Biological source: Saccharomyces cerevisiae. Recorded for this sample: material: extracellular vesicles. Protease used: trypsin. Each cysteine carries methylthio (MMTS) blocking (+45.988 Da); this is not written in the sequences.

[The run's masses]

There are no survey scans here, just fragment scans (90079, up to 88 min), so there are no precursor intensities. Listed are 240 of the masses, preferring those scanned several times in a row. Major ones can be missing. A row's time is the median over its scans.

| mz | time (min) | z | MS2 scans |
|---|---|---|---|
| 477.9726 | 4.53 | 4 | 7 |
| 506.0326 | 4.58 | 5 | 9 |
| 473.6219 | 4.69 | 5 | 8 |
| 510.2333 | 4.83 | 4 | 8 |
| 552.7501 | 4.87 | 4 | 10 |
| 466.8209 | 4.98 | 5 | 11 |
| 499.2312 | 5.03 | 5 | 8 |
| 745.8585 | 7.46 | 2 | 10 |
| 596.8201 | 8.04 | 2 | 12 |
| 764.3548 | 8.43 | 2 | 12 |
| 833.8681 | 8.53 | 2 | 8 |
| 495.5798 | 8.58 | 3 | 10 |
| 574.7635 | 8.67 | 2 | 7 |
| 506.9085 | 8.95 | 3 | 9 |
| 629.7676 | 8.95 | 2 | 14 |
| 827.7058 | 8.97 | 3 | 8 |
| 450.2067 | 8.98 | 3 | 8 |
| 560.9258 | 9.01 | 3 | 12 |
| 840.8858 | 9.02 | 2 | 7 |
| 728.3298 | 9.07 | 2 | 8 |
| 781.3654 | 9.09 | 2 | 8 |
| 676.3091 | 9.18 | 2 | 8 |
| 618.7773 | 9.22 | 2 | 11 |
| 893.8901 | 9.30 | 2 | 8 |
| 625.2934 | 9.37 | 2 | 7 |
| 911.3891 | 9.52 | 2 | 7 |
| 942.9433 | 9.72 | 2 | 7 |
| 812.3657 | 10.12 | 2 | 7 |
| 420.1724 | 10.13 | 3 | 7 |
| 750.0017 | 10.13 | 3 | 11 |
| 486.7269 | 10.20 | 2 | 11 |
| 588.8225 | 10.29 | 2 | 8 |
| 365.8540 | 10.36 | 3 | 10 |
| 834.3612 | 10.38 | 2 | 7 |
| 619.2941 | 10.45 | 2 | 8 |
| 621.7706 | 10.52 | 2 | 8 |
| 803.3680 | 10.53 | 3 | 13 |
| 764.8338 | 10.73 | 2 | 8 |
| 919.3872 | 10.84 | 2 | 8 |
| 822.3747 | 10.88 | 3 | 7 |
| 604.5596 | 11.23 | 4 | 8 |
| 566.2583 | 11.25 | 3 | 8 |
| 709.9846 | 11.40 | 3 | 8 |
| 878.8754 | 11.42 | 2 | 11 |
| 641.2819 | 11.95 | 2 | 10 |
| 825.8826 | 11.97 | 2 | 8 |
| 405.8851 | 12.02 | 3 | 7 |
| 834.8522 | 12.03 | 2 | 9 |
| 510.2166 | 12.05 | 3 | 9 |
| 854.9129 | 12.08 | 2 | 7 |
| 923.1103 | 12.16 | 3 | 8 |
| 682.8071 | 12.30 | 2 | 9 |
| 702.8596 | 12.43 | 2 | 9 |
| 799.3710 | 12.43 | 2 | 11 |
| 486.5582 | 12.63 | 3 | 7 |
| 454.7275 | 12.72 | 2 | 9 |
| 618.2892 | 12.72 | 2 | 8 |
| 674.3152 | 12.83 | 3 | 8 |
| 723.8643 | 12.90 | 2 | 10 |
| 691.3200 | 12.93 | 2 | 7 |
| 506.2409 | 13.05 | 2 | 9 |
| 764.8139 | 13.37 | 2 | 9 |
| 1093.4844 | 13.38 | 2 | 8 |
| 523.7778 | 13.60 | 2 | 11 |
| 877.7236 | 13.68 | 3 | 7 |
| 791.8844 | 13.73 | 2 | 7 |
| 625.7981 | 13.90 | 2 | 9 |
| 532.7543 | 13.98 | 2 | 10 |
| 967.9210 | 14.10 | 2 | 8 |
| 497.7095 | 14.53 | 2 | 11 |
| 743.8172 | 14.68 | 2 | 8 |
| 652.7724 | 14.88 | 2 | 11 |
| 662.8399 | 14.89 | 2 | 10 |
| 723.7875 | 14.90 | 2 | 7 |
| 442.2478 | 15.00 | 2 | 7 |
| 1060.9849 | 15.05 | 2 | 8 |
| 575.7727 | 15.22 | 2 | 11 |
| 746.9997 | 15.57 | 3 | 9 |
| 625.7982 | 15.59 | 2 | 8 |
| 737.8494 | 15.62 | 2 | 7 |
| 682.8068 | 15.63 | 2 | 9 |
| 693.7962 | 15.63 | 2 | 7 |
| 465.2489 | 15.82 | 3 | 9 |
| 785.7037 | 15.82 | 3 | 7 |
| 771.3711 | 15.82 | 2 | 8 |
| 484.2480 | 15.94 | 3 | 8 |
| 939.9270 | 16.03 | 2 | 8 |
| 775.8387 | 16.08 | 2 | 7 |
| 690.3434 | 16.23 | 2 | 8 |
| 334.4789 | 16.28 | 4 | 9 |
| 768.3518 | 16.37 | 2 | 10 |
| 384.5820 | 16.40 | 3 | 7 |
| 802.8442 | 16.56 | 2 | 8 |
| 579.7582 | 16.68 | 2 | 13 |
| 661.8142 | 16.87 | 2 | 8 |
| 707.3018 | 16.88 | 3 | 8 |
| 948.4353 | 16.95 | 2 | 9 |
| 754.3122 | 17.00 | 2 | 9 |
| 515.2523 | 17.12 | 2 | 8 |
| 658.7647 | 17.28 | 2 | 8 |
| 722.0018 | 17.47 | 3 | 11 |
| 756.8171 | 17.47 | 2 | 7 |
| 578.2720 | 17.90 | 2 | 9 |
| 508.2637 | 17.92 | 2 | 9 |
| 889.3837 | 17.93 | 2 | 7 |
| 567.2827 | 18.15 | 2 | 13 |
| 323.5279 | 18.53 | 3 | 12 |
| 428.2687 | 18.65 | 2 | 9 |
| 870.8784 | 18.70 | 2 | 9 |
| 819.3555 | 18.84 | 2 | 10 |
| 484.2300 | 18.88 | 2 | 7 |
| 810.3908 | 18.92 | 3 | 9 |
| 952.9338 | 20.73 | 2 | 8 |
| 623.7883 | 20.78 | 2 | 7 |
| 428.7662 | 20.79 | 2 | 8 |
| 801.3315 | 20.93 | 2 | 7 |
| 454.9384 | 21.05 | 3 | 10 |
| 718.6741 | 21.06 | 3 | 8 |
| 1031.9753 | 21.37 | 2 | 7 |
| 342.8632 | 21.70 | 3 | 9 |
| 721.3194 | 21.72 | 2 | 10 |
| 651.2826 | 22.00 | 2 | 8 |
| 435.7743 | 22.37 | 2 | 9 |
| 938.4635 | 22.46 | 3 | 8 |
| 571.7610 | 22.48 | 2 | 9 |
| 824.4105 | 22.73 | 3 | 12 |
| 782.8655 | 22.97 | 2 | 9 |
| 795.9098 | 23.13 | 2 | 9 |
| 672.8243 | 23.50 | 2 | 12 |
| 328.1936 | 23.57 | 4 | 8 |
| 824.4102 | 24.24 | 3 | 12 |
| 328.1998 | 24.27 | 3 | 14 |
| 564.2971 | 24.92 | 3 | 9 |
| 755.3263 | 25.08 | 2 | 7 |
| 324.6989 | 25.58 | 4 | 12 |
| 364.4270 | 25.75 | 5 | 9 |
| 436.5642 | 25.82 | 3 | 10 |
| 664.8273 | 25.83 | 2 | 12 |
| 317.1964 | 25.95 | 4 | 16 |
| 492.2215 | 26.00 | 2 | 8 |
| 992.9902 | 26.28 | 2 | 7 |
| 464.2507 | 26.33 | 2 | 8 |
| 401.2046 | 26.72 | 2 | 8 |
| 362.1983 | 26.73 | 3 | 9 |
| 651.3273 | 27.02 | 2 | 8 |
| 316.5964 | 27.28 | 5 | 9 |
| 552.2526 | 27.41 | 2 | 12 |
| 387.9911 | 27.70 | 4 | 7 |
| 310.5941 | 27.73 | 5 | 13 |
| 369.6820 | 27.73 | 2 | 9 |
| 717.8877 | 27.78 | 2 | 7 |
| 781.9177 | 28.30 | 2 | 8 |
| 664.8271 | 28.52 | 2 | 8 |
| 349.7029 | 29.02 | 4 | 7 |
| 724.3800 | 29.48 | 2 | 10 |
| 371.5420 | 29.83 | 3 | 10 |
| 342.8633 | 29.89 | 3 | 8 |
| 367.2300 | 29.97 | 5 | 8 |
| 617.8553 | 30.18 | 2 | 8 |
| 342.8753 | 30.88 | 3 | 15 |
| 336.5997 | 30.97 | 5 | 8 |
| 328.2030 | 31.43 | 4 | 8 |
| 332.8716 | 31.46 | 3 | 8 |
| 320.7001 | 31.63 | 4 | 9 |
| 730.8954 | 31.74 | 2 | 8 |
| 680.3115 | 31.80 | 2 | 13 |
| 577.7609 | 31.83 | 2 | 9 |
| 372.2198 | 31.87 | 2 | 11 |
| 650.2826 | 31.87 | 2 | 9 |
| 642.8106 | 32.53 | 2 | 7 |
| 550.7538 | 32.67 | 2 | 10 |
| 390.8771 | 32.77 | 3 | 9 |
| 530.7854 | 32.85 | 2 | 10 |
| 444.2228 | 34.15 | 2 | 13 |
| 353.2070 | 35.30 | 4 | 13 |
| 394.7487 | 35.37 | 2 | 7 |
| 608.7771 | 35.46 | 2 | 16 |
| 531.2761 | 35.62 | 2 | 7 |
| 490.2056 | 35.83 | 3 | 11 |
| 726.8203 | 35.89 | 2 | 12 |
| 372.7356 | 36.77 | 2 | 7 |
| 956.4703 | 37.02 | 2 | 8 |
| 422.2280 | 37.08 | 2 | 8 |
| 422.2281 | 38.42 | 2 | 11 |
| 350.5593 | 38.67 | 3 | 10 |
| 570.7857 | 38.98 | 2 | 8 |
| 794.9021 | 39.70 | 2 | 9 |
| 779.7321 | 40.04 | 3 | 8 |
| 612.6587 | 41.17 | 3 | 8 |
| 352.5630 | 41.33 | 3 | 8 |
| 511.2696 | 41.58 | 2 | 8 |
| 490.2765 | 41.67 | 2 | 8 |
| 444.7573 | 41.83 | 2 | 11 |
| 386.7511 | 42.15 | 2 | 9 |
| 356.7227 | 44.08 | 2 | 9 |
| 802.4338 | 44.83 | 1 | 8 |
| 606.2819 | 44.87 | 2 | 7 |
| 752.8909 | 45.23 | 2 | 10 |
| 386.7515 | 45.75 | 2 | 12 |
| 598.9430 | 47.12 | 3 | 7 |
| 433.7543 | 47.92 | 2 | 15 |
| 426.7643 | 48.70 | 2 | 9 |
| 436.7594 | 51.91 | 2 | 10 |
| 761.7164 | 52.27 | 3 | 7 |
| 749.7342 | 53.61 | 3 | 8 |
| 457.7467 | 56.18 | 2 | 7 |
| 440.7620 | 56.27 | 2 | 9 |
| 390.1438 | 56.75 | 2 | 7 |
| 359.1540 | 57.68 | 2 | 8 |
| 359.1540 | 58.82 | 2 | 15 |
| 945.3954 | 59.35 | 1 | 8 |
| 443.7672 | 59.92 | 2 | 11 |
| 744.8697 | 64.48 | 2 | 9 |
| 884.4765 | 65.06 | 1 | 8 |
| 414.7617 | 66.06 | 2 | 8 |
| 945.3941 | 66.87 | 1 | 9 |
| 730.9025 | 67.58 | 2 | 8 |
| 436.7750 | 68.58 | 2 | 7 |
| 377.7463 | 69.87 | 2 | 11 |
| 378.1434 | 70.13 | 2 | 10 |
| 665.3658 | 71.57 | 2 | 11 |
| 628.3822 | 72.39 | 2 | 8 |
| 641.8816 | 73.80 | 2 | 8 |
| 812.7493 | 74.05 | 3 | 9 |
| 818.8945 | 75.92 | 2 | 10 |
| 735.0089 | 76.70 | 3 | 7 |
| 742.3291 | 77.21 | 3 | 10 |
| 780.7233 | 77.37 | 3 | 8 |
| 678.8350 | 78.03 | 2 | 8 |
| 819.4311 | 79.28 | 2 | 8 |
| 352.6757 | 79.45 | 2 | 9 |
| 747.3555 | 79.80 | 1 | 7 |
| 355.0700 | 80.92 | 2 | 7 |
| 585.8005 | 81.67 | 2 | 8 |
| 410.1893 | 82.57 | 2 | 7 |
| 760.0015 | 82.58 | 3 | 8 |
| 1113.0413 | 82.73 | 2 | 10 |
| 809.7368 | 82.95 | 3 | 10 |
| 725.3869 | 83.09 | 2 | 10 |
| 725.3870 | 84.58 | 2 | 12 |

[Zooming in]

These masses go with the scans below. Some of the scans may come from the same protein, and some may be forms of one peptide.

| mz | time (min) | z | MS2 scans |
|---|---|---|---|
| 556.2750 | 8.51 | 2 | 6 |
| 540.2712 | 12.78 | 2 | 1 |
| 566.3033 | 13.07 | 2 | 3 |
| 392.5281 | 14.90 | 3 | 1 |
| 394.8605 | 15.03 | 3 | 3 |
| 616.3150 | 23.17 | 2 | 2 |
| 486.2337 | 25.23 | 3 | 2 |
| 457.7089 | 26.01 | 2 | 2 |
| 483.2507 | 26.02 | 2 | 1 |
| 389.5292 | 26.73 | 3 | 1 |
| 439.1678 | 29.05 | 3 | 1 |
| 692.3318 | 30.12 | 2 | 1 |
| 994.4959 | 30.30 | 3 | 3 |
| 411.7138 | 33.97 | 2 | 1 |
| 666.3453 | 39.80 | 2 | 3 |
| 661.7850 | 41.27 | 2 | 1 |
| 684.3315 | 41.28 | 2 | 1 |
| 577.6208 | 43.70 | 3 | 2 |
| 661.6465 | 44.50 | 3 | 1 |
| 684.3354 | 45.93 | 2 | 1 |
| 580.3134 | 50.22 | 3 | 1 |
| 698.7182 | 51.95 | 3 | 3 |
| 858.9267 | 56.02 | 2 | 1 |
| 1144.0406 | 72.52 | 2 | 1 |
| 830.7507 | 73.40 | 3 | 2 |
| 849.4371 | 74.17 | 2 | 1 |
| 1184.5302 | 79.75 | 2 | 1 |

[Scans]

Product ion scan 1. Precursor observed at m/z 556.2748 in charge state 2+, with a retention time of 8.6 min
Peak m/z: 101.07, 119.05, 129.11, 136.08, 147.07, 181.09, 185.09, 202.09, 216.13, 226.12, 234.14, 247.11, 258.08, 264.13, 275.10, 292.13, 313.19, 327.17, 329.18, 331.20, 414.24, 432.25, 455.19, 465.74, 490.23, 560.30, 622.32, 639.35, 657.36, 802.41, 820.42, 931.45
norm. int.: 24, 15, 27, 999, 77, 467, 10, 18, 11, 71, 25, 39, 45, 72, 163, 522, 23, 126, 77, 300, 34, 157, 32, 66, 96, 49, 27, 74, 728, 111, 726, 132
Ions assigned:
- 136.08: imm(Y)
- 657.36: y6
- 820.42: y7
- 292.13: b2
- 331.20: y3
- 275.10: b2-NH3
- 432.25: y4
- 931.45: y8-NH3
- 327.17: internal PQT
- 802.41: y7-H2O
- 490.23: internal YPQT
- 329.18: y6++
- 639.35: y6-H2O
- 264.13: a2
- 226.12: internal PQ
- 465.74: y8-H2O++
- 560.30: y5
- 414.24: y4-H2O
- 455.19: b3
- 234.14: y2
- 101.07: imm(Q)
- 313.19: y3-H2O
- 216.13: y2-H2O
- 185.09: internal PS
Best hit: YQYPQTPSK 99%
From: Congo red hypersensitive protein 2 (UTR2, P32623)

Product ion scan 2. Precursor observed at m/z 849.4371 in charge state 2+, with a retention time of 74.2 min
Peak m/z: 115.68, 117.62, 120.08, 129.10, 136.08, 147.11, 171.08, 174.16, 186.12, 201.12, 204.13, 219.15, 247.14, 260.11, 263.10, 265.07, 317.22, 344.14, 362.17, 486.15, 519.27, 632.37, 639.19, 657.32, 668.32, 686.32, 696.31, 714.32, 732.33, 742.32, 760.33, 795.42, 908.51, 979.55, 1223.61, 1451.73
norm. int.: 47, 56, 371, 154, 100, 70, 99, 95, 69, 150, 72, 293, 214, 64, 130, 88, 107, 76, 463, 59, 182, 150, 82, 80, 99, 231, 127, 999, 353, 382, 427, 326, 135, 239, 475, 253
Ions assigned:
- 1223.61: y11
- 362.17: b3
- 120.08: imm(F)
- 795.42: y7
- 219.15: a2
- 1451.73: y13
- 979.55: y9
- 519.27: y5
- 129.10: y1-H2O
- 632.37: y6
- 201.12: internal IS
- 908.51: y8
- 263.10: internal FD
- 317.22: y3
- 136.08: imm(Y)
- 344.14: internal DID
- 204.13: y2
- 147.11: y1
- 186.12: y2-H2O
Best hit: VFDIDEALYISDLGK 99%
From: Uncharacterized peptidase YFR006W (YFR006W, P43590)

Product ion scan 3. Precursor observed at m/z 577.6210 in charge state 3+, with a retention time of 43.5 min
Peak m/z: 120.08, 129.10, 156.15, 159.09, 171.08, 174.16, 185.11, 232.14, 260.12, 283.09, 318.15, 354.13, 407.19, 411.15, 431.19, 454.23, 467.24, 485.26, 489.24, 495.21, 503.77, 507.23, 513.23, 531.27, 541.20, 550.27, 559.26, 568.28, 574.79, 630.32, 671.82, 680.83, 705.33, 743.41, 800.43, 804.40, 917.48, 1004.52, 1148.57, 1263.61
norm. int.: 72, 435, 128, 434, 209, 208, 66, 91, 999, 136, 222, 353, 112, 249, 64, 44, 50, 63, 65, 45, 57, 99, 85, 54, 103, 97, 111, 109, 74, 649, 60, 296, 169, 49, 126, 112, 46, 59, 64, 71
Ions assigned:
- 159.09: imm(W)
- 680.83: y12++
- 705.33: y5
- 804.40: y6
- 568.28: y4
- 550.27: y4-H2O
- 574.79: y10++
- 1263.61: y11
- 1148.57: y10
- 671.82: y12-H2O++
- 1004.52: y8
- 917.48: y7
Best hit: LAWPDGSSLVHTYER 99%
From: Lysophospholipase 3 (PLB3, Q08108)

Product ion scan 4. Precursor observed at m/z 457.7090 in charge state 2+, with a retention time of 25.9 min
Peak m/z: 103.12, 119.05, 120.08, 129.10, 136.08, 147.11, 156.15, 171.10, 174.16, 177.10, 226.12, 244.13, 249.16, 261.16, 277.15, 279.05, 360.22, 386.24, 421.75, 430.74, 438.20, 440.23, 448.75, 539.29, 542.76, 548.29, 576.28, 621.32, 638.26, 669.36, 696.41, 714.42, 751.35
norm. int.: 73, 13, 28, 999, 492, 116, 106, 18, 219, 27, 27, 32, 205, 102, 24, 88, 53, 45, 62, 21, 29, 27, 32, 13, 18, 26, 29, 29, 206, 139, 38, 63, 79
Ions assigned:
- 129.10: y1-H2O
- 136.08: imm(Y)
- 638.26: y5
- 249.16: a2
- 261.16: y2
- 751.35: y6
- 360.22: y3
- 244.13: y2-NH3
- 277.15: b2
Best hit: YLCEVNK 98%
From: Galactose transporter (GAL2, P13181)

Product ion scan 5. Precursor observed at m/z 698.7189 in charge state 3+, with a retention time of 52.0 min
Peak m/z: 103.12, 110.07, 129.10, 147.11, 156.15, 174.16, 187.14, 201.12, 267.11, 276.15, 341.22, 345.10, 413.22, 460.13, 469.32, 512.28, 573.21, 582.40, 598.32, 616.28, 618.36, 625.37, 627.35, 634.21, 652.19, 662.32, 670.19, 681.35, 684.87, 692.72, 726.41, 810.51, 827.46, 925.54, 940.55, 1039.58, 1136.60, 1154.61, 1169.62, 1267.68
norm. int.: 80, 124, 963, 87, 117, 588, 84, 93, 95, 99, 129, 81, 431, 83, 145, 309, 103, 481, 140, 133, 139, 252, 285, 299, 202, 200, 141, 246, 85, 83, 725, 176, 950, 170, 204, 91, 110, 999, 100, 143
Ions assigned:
- 1154.61: b11
- 129.10: y1-H2O
- 827.46: y7
- 726.41: y6
- 582.40: b5
- 413.22: y3
- 512.28: y4
- 625.37: y5
- 940.55: y8
- 810.51: b7
- 925.54: b8
- 469.32: b4
- 1267.68: b12
- 341.22: internal LNL
- 110.07: imm(H)
- 1136.60: b11-H2O
- 1169.62: y11
- 276.15: y2
- 267.11: internal HE
- 1039.58: b10
- 147.11: y1
- 684.87: b13++
- 692.72: precursor-H2O+++
- 345.10: internal DDGG
Best hit: KLNLILDDGGDLTTLVHEK 99%
From: Adenosylhomocysteinase (SAH1, P39954)

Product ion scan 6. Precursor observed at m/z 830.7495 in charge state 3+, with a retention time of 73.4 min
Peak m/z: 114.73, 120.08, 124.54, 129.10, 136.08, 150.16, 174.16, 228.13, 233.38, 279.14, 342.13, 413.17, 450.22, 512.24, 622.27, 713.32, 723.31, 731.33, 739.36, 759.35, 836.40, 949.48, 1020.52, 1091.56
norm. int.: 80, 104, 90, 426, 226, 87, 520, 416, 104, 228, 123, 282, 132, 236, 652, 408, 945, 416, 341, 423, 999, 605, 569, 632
Ions assigned:
- 836.40: y8
- 723.31: y7
- 622.27: y6
- 1091.56: y11
- 949.48: y9
- 1020.52: y10
- 129.10: y1-H2O
- 228.13: b2
- 739.36: b7
- 413.17: internal PDEA
- 512.24: internal PDEAV
- 136.08: imm(Y)
- 450.22: y4
- 342.13: internal PDE
Best hit: INPDEAVAYGAAVQAAILTGDESSK 90%
From: Heat shock protein SSA1 (SSA1, P10591) (or a close relative)

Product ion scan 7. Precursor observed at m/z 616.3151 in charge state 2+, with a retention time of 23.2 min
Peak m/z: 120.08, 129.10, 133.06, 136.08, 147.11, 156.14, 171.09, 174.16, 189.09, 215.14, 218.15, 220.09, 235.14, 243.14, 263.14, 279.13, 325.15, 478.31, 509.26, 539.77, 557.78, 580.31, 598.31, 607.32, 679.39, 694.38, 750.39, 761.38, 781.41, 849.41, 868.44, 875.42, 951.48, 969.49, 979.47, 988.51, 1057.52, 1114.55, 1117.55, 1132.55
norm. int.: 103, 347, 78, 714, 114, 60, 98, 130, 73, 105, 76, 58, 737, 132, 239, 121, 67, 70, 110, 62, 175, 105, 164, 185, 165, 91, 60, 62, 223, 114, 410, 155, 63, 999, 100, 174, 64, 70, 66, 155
Ions assigned:
- 969.49: y9
- 235.14: a2
- 136.08: imm(Y)
- 868.44: y8
- 129.10: y1-H2O
- 263.14: b2
- 781.41: y7
- 557.78: y10-H2O++
- 1132.55: y10
- 147.11: y1
- 120.08: imm(F)
- 694.38: y6
- 218.15: y2
- 189.09: internal TS
- 478.31: y4
- 951.48: y9-H2O
Best hit: VYTSSSEFLAK 99%
From: Congo red hypersensitive protein 2 (UTR2, P32623)

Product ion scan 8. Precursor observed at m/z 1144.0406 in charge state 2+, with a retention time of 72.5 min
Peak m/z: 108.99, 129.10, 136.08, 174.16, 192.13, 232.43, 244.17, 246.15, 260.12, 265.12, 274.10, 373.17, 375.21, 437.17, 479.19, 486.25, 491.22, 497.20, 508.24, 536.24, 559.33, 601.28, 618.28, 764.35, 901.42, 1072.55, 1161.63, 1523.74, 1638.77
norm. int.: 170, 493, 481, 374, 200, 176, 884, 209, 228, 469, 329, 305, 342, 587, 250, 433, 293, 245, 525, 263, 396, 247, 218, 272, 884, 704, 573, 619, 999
Ions assigned:
- 1638.77: y14
- 244.17: y2
- 1523.74: y13
- 437.17: b4
- 508.24: a5
- 129.10: y1-H2O
- 136.08: imm(Y)
- 265.12: b2
- 559.33: y5
- 375.21: y3
- 274.10: internal TGD
- 764.35: b7
- 536.24: b5
Best hit: YTGDVLDYDDEESLILAMPK 90%
From: Congo red hypersensitive protein 2 (UTR2, P32623)

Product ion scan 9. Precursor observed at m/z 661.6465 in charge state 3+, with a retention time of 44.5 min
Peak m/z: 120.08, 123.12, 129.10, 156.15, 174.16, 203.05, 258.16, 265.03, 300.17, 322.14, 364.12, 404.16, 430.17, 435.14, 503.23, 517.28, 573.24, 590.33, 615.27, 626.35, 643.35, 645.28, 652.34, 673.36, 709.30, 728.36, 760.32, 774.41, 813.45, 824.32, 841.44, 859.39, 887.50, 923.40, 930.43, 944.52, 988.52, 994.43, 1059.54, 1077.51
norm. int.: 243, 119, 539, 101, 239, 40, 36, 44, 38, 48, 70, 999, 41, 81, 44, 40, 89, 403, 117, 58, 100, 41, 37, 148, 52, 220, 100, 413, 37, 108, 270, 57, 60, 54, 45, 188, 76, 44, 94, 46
Ions assigned:
- 404.16: y7-NH3++
- 841.44: b7
- 120.08: imm(F)
- 728.36: b6
- 615.27: b5
- 824.32: y7
- 760.32: y7-CH4SO
- 1059.54: b9
- 988.52: b8
- 859.39: y8-CH4SO
- 923.40: y8
- 709.30: y6
- 930.43: y9-CH4SO
- 994.43: y9
- 813.45: a7
- 258.16: a2
Best hit: ERDVDIIFAVDNSADM(+15.99)R isolated at M+1 90%
From: Lysophospholipase 3 (PLB3, Q08108)

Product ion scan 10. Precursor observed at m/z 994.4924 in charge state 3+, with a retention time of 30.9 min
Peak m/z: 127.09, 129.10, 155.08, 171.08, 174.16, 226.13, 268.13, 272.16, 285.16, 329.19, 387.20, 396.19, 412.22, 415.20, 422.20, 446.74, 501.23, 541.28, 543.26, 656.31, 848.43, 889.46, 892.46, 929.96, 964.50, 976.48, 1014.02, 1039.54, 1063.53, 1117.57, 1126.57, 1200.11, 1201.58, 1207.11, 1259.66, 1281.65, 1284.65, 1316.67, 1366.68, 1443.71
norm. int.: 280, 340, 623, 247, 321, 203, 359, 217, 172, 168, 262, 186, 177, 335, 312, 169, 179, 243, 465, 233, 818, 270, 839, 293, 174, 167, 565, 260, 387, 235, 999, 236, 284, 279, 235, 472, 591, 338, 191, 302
Ions assigned:
- 1014.02: b17++
- 1063.53: b18++
Best hit: KFKELQDFAIFTTDLDNVHDEN(+0.98)IAR isolated at M+1 20% / KFKELQDFAIFTTDLDN(+0.98)VHDENIAR isolated at M+1 10%
From: Uncharacterized peptidase YFR006W (YFR006W, P43590), if the peptide is right

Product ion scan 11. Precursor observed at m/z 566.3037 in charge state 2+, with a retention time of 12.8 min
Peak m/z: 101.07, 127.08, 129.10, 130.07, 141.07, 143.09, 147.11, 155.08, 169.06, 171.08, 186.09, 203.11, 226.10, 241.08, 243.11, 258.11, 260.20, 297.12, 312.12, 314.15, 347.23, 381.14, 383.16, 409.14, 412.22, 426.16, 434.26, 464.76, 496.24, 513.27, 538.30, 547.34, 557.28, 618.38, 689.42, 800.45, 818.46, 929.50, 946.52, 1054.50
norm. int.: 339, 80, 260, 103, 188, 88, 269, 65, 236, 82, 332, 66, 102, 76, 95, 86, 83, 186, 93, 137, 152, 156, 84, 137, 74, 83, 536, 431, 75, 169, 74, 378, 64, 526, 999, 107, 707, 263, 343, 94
Ions assigned:
- 689.42: y7
- 818.46: y8
- 434.26: y4
- 618.38: y6
- 464.76: y9-H2O++
- 547.34: y5
- 946.52: y9
- 101.07: imm(Q)
- 186.09: b2
- 929.50: y9-NH3
- 169.06: b2-NH3
- 297.12: b3-NH3
- 347.23: y3
- 314.15: b3
- 800.45: y8-H2O
- 258.11: internal QE
- 426.16: b4-NH3
- 260.20: y2
Best hit: ANQEAAISSIK 99%
From: Probable family 17 glucosidase SCW10 (SCW10, Q04951)

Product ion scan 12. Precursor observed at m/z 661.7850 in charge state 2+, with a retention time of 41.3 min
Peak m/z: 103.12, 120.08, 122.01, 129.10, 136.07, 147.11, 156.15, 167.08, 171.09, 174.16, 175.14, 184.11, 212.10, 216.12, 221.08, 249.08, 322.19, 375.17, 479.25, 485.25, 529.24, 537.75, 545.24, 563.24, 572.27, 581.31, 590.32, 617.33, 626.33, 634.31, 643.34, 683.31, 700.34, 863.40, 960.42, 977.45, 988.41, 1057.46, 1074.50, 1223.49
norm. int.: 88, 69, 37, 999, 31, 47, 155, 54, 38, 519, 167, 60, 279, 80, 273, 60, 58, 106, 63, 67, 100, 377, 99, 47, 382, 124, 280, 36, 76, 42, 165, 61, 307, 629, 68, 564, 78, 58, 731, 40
Ions assigned:
- 1074.50: y8
- 863.40: y6
- 977.45: y7
- 537.75: y8++
- 700.34: y5
- 212.10: internal PN
- 221.08: a2
- 375.17: internal PNY
- 529.24: y8-NH3++
- 120.08: imm(F)
- 960.42: y7-NH3
- 485.25: y3
- 683.31: y5-NH3
- 249.08: b2
- 184.11: internal PN-CO
- 1057.46: y8-NH3
- 322.19: y2
- 1223.49: y9
- 136.07: imm(Y)
Best hit: VCPNYQSYFR 99%

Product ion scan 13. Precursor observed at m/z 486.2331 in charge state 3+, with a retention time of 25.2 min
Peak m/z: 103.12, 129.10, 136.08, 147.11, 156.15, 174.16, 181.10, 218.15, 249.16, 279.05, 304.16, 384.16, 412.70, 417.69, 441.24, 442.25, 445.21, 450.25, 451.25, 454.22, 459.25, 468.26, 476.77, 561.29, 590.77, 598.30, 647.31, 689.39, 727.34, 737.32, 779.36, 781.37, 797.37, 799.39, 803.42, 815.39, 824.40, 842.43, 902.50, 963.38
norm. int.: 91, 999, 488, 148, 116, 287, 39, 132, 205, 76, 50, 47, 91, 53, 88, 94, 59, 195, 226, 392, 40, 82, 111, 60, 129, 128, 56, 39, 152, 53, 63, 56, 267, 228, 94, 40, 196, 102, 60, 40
Ions assigned:
- 129.10: y1-H2O
- 136.08: imm(Y)
- 249.16: a2
- 218.15: y2
- 590.77: y10++
- 803.42: y7
- 561.29: y5
- 902.50: y8
- 647.31: y11++
- 689.39: y6
Best hit: YLCEVNKVEDAK 99%
From: Galactose transporter (GAL2, P13181)

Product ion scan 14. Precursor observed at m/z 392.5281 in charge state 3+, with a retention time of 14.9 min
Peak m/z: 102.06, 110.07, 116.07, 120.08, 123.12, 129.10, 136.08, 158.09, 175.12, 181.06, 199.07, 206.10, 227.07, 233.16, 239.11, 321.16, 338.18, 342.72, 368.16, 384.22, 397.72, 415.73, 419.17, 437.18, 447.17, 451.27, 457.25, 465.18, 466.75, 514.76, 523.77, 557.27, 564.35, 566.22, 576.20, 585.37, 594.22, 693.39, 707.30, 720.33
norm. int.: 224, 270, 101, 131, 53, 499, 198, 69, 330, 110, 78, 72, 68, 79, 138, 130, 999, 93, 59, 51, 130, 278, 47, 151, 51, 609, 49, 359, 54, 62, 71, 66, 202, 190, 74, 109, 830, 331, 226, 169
Ions assigned:
- 338.18: y2
- 594.22: b5-H2O
- 451.27: y3
- 465.18: b4-H2O
- 693.39: y5
- 175.12: y1
- 415.73: y6++
- 110.07: imm(H)
- 707.30: b6-H2O
- 564.35: y4
- 136.08: imm(Y)
- 239.11: internal TH
- 321.16: y2-NH3
- 523.77: y8++
- 158.09: y1-NH3
- 227.07: b2-H2O
- 514.76: y8-H2O++
- 368.16: internal THE
- 457.25: y7-H2O++
Best hit: EDTHELLYR 99%
From: Multisite-specific tRNA:(cytosine-C(5))-methyltransferase (NCL1, P38205)

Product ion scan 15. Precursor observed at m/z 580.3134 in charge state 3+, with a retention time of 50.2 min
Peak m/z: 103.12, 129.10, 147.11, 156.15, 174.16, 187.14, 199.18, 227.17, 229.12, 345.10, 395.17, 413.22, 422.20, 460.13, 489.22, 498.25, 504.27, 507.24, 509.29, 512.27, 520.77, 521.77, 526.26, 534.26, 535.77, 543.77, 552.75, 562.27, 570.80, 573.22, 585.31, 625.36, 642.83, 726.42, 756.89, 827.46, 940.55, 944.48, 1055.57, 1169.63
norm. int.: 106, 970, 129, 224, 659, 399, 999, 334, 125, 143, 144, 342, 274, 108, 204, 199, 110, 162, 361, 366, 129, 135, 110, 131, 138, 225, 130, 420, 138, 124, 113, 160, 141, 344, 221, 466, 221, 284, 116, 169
Compared with scan 5, this peptide measures about 355.22 Da lighter. Recurring here: scan 5's y1, y3, y4, y5, y6, y7, y8 and y11.
Ions assigned:
- 199.18: a2
- 129.10: y1-H2O
- 827.46: y7
- 512.27: y4
- 726.42: y6
- 413.22: y3
- 227.17: b2
- 756.89: y14++
- 940.55: y8
- 1169.63: y11
- 625.36: y5
- 345.10: internal DDGG
- 642.83: y12++
- 147.11: y1
- 229.12: internal LD
- 1055.57: y9
- 585.31: y11++
Best hit: LILDDGGDLTTLVHEK 99%
From: Adenosylhomocysteinase (SAH1, P39954)

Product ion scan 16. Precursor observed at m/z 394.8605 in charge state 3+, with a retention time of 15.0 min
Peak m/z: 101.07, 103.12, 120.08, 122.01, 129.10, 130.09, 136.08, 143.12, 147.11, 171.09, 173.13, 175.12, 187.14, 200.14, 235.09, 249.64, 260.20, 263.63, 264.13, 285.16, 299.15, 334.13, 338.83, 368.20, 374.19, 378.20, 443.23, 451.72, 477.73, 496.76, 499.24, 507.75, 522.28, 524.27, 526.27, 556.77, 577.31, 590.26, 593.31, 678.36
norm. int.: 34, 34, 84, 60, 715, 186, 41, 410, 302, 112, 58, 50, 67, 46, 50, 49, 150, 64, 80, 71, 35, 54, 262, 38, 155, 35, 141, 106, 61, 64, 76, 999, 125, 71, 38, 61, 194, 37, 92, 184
Ions assigned:
- 129.10: y1-H2O
- 147.11: y1
- 130.09: y1-NH3
- 260.20: y2
- 443.23: b4
- 522.28: y4
- 593.31: y5
- 200.14: b2
- 590.26: b5
- 101.07: imm(Q)
Best hit: AKQDM(+15.99)ACLLK 99%

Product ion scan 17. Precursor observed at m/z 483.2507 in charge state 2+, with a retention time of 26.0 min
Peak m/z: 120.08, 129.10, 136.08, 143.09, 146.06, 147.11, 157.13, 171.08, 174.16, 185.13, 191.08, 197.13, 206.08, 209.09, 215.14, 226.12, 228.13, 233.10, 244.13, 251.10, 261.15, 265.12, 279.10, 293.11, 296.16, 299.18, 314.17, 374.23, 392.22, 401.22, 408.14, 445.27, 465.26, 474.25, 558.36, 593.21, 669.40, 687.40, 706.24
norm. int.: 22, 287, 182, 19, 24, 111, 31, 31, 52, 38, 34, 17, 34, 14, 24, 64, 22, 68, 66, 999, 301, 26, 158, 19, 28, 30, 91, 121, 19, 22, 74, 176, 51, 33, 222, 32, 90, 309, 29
Ions assigned:
- 251.10: a2
- 687.40: y6
- 261.15: y2
- 129.10: y1-H2O
- 558.36: y5
- 136.08: imm(Y)
- 445.27: y4
- 279.10: b2
- 147.11: y1
- 314.17: internal ELA
- 669.40: y6-H2O
- 408.14: b3
- 244.13: y2-NH3
- 185.13: internal LA
- 474.25: precursor-H2O++
- 157.13: internal LA-CO
- 296.16: internal ELA-H2O
- 265.12: internal YE-CO
- 228.13: internal IN
- 293.11: internal YE
Best hit: DYELAINK 99%
From: Small glutamine-rich tetratricopeptide repeat-containing protein 2 (SGT2, Q12118)

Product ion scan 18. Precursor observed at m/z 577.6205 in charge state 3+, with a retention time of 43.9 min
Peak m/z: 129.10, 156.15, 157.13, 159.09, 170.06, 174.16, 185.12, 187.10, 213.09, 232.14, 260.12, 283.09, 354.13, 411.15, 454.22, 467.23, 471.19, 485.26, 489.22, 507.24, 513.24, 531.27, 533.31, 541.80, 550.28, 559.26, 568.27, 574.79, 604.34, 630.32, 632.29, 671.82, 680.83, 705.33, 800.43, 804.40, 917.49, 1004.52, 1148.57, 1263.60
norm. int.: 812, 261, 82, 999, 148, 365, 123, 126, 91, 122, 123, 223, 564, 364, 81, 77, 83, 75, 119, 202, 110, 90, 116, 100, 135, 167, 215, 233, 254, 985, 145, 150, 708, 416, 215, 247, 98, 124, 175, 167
Same precursor as scan 3 and at about the same time. The peaks in common include that scan's y5, y6, y7, y8, y10, y10++, y11 and y12++.
Ions assigned:
- 159.09: imm(W)
- 680.83: y12++
- 705.33: y5
- 804.40: y6
- 574.79: y10++
- 568.27: y4
- 1148.57: y10
- 1263.60: y11
- 671.82: y12-H2O++
- 1004.52: y8
- 917.49: y7
- 157.13: a2
- 454.22: y12+++
- 467.23: y3
Best hit: LAWPDGSSLVHTYER 99%
From: Lysophospholipase 3 (PLB3, Q08108)

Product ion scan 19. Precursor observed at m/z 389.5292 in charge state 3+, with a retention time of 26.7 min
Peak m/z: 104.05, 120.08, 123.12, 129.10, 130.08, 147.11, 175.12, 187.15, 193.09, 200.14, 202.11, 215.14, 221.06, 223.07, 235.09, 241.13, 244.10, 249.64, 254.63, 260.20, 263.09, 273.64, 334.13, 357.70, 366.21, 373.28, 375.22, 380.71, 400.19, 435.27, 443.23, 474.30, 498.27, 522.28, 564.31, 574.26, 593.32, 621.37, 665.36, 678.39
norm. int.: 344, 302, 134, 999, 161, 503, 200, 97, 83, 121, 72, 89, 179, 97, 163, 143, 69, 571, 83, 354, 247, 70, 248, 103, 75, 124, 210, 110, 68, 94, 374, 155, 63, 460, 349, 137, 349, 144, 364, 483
Against scan 16, the neutral mass is about 15.99 Da lighter. Shared peaks include scan 16's b4, y1, y2, y4 and y5. Moved by the same mass: that scan's b5 to 574.26.
Ions assigned:
- 129.10: y1-H2O
- 147.11: y1
- 522.28: y4
- 443.23: b4
- 260.20: y2
- 593.32: y5
- 104.05: imm(M)
- 574.26: b5
- 373.28: y3
- 187.15: y3++
Best hit: AKQDMACLLK 99%

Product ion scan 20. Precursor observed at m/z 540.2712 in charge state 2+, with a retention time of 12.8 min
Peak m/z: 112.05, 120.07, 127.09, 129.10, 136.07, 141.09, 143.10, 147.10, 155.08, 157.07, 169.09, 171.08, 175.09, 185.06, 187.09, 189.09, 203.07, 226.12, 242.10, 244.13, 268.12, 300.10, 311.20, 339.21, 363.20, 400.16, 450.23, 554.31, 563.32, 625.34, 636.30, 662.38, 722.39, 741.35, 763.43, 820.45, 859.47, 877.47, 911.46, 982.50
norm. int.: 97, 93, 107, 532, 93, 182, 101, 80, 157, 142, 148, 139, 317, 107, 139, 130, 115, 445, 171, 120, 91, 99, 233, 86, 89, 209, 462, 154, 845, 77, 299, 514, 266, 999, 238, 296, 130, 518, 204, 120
Ions assigned:
- 563.32: y5
- 877.47: y9
- 662.38: y6
- 450.23: y4
- 820.45: y8
- 763.43: y7
- 859.47: y9-H2O
- 203.07: b2
- 363.20: y3
Best hit: N(+0.98)SGGTVLSSTR 95%
From: Congo red hypersensitive protein 2 (UTR2, P32623)

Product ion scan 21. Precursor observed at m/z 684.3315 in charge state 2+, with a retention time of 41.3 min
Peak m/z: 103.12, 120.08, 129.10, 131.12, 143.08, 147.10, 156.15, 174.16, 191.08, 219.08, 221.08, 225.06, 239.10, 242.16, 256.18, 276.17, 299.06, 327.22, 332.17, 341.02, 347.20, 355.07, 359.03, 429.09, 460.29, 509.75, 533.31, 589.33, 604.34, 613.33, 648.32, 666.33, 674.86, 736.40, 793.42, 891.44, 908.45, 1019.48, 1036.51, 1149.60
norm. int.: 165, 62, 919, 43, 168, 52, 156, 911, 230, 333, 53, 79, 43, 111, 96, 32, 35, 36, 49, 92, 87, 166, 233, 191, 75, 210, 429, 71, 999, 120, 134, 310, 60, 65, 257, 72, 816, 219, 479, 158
Ions assigned:
- 908.45: y8
- 1036.51: y9
- 219.08: b2
- 793.42: y7
- 191.08: a2
- 1019.48: y9-NH3
- 509.75: y9-H2O++
- 1149.60: y10
- 347.20: y3
- 460.29: y4
- 891.44: y8-NH3
- 589.33: y5
- 736.40: y6
- 120.08: imm(F)
- 332.17: b3
- 276.17: y2
Best hit: SMIQN(+0.98)GFEIATR 99%
From: Lysophospholipase 3 (PLB3, Q08108)

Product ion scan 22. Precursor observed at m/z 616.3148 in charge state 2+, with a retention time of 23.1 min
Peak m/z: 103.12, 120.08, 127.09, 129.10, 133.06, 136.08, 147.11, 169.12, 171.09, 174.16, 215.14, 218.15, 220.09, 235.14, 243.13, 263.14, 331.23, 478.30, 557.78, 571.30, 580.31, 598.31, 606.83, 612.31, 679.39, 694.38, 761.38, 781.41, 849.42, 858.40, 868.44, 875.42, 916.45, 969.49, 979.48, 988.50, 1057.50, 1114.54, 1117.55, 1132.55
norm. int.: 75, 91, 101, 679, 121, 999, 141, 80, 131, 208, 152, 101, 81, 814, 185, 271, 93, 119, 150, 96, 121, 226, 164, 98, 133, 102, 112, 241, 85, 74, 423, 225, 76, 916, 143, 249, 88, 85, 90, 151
Same precursor as scan 7 and at about the same time. The peaks in common include that scan's b2, y2, y4, y6, y7, y8, y9 and y10.
Ions assigned:
- 136.08: imm(Y)
- 969.49: y9
- 235.14: a2
- 868.44: y8
- 263.14: b2
- 781.41: y7
- 1132.55: y10
- 557.78: y10-H2O++
- 478.30: y4
- 694.38: y6
- 218.15: y2
- 331.23: y3
- 120.08: imm(F)
- 1114.54: y10-H2O
Best hit: VYTSSSEFLAK 99%
From: Congo red hypersensitive protein 2 (UTR2, P32623)

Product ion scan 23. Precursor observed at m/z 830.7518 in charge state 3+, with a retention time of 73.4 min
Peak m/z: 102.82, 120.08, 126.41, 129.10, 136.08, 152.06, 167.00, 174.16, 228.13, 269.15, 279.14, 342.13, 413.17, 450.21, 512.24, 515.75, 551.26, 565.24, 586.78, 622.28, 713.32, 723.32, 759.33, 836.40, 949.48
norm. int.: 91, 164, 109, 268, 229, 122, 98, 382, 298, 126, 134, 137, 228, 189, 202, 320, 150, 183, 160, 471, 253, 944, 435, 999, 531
Same precursor as scan 6 and at about the same time. Recurring here: that scan's b2, y4, y6, y7, y8 and y9.
Ions assigned:
- 836.40: y8
- 723.32: y7
- 949.48: y9
- 622.28: y6
- 228.13: b2
- 129.10: y1-H2O
- 136.08: imm(Y)
- 413.17: internal PDEA
- 512.24: internal PDEAV
- 450.21: y4
- 565.24: y5
- 551.26: b5-H2O
- 342.13: internal PDE
Best hit: INPDEAVAYGAAVQAAILTGDESSK 90%
From: Heat shock protein SSA1 (SSA1, P10591) (or a close relative)

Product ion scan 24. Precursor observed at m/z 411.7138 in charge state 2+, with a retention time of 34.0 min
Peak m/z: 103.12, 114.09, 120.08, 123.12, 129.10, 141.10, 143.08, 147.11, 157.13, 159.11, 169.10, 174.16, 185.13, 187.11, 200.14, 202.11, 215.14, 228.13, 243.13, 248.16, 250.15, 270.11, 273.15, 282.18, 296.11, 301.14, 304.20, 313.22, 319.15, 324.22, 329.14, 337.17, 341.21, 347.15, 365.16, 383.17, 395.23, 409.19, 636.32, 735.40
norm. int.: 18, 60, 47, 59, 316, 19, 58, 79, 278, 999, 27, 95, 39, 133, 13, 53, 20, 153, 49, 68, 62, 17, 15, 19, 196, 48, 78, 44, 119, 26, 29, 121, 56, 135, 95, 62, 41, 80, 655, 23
Ions assigned:
- 159.11: a2
- 636.32: y6
- 129.10: y1-H2O
- 296.11: y2
- 228.13: internal GGL
- 187.11: b2
- 409.19: y3
- 147.11: y1
- 169.10: b2-H2O
- 735.40: y7
Best hit: SVGGLLCK 98%
From: Probable secreted beta-glucosidase SIM1 (SIM1, P40472)

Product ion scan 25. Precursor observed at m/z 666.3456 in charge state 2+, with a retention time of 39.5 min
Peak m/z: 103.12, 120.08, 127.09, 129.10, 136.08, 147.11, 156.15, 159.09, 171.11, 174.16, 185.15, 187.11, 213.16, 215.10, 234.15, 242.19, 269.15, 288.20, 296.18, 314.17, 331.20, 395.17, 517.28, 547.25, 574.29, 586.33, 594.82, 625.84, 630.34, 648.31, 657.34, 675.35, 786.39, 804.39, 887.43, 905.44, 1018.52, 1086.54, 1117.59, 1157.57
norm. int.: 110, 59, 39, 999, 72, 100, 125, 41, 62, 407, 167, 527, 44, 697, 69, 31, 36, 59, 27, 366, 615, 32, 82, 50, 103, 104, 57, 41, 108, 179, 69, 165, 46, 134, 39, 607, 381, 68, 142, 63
Ions assigned:
- 129.10: y1-H2O
- 215.10: b2
- 331.20: y3
- 905.44: y8
- 187.11: a2
- 1018.52: y9
- 314.17: b3
- 675.35: y6
- 1117.59: y10
- 804.39: y7
- 574.29: y5
- 147.11: y1
- 517.28: y4
- 234.15: y2
- 657.34: b6
- 213.16: internal VI
- 887.43: y8-H2O
Best hit: DVVITETGWPSK 99%
From: Probable family 17 glucosidase SCW10 (SCW10, Q04951)

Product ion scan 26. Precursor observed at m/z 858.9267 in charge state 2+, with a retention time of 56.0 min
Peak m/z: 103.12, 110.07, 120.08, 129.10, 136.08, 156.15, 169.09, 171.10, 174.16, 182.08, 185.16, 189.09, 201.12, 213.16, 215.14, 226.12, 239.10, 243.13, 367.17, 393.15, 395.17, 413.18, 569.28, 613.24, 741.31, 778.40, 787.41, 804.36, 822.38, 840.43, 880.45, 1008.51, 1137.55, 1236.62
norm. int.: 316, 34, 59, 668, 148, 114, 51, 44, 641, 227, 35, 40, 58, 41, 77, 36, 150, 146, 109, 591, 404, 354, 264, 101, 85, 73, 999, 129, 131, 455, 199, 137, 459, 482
Ions assigned:
- 1236.62: b11
- 1137.55: b10
- 569.28: b10++
- 182.08: y1
- 880.45: b8
- 239.10: y2
- 136.08: imm(Y)
- 1008.51: b9
- 201.12: b2
- 110.07: imm(H)
Best hit: LSSELNHVQEVLEGY 99%

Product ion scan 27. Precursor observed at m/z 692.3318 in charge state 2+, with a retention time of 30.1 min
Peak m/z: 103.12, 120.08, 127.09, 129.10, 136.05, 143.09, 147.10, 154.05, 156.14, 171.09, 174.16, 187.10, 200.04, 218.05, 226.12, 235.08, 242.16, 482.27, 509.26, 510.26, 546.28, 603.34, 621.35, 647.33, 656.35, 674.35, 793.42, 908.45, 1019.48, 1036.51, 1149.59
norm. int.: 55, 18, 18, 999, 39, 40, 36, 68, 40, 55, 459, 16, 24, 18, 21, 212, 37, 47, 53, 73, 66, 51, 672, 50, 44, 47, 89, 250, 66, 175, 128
Against scan 21, this peptide measures about 16.00 Da heavier. Shared peaks include that scan's y7, y8, y9 and y10. Shifted by that mass: that scan's b2 to 235.08.
Ions assigned:
- 908.45: y8
- 235.08: b2
- 1036.51: y9
- 1149.59: y10
- 793.42: y7
- 1019.48: y9-NH3
- 120.08: imm(F)
Best hit: SM(+15.99)IQN(+0.98)GFEIATR 90%
From: Lysophospholipase 3 (PLB3, Q08108)

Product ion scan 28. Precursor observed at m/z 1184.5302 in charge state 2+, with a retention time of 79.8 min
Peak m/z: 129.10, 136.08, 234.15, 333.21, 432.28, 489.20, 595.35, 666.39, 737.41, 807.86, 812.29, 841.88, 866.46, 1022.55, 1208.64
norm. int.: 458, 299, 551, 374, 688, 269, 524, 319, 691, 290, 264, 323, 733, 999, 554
Ions assigned:
- 1022.55: y10
- 866.46: y8
- 737.41: y7
- 432.28: y4
- 1208.64: y11
- 234.15: y2
- 595.35: y5
- 129.10: y1-H2O
- 333.21: y3
- 666.39: y6
- 136.08: imm(Y)
- 489.20: b5
Best hit: SNTDADYLCEWGVEAAYVVSK isolated at M+2 90%
From: Probable secreted beta-glucosidase SIM1 (SIM1, P40472)

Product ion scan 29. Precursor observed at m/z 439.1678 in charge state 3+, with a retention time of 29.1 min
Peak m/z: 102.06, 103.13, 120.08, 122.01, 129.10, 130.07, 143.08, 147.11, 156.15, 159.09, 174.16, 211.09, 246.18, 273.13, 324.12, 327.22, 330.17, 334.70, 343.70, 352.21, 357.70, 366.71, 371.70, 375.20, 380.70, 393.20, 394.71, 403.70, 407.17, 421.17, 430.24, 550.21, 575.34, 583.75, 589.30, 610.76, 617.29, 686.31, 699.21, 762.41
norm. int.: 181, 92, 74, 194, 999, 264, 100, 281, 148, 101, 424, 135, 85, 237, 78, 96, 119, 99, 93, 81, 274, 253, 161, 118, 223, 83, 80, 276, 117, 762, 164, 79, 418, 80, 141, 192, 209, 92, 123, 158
Ions assigned:
- 421.17: y3
- 617.29: b5
- 122.01: a1
- 102.06: imm(E)
- 211.09: y3++
- 699.21: y5
- 583.75: y9++
- 550.21: y4
- 324.12: y2
Best hit: CTRPICEPCR 99%

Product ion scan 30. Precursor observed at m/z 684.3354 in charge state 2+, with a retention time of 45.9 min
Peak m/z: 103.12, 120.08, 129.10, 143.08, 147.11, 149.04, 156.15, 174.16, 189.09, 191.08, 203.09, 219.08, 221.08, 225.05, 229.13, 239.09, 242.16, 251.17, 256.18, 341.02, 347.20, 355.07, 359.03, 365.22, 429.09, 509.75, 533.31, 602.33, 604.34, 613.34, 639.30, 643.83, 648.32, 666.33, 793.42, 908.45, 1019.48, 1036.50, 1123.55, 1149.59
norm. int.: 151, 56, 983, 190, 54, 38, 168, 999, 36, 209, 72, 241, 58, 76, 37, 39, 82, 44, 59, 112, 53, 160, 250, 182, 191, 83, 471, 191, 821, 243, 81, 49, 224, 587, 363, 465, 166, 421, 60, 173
The same precursor as scan 21, but 5 min later. Shared peaks include scan 21's b2, y3, y7, y8, y9 and y10.
Ions assigned:
- 908.45: y8
- 1036.50: y9
- 793.42: y7
- 219.08: b2
- 191.08: a2
- 1149.59: y10
- 1019.48: y9-NH3
- 509.75: y9-H2O++
- 120.08: imm(F)
- 347.20: y3
Best hit: SMIQN(+0.98)GFEIATR 90%
From: Lysophospholipase 3 (PLB3, Q08108)

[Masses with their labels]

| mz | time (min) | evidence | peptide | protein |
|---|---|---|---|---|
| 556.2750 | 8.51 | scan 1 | YQYPQTPSK | UTR2 |
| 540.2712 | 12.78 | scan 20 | N(+0.98)SGGTVLSSTR | UTR2 |
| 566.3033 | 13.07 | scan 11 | ANQEAAISSIK | SCW10 |
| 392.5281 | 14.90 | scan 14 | EDTHELLYR | NCL1 |
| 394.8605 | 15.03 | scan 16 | AKQDM(+15.99)ACLLK | - |
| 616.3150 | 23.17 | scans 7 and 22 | VYTSSSEFLAK | UTR2 |
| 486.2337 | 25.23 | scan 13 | YLCEVNKVEDAK | GAL2 |
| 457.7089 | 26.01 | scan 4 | YLCEVNK | GAL2 |
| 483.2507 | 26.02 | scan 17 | DYELAINK | SGT2 |
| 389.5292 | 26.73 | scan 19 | AKQDMACLLK | - |
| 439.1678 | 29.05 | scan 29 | CTRPICEPCR | - |
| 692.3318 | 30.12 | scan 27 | SM(+15.99)IQN(+0.98)GFEIATR | PLB3 |
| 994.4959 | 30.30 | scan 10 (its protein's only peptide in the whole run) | KFKELQDFAIFTTDLDNVHDEN(+0.98)IAR isolated at M+1 (only a guess) | YFR006W, if the peptide is right (rests on one peptide) |
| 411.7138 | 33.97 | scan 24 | SVGGLLCK | SIM1 |
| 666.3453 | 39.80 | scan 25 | DVVITETGWPSK | SCW10 |
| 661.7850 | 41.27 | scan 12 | VCPNYQSYFR | - |
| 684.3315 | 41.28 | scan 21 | SMIQN(+0.98)GFEIATR | PLB3 |
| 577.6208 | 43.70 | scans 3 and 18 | LAWPDGSSLVHTYER | PLB3 |
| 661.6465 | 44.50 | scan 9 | ERDVDIIFAVDNSADM(+15.99)R isolated at M+1 | PLB3 |
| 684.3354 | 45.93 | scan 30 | SMIQN(+0.98)GFEIATR | PLB3 |
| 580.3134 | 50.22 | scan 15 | LILDDGGDLTTLVHEK | SAH1 |
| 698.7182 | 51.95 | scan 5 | KLNLILDDGGDLTTLVHEK | SAH1 |
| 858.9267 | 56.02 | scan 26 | LSSELNHVQEVLEGY | - |
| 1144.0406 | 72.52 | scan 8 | YTGDVLDYDDEESLILAMPK | UTR2 |
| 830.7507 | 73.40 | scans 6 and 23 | INPDEAVAYGAAVQAAILTGDESSK | SSA1 (or a close relative) |
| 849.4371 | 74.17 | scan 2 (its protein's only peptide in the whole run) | VFDIDEALYISDLGK | YFR006W (rests on one peptide) |
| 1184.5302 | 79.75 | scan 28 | SNTDADYLCEWGVEAAYVVSK isolated at M+2 | SIM1 |

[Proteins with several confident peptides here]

- Scans 1, 7, 8, 20 and 22: 4 peptides of Congo red hypersensitive protein 2 (UTR2, P32623). These scans cover residues 104-134, 243-251 and 316-326 of its 467 residues.
- Scans 3, 9, 18, 21, 27 and 30: 3 peptides of Lysophospholipase 3 (PLB3, Q08108). These scans cover residues 426-457 and 534-545 of its 686 residues.
- Scans 4 and 13: 2 peptides of Galactose transporter (GAL2, P13181). These scans cover residues 268-279 of its 574 residues.
- Scans 5 and 15: 2 peptides of Adenosylhomocysteinase (SAH1, P39954). These scans cover residues 127-145 of its 449 residues.
- Scans 11 and 25: 2 peptides of Probable family 17 glucosidase SCW10 (SCW10, Q04951). These scans cover residues 321-332 and 344-354 of its 389 residues.
- Scans 24 and 28: 2 peptides of Probable secreted beta-glucosidase SIM1 (SIM1, P40472). These scans cover residues 289-296 and 303-323 of its 476 residues.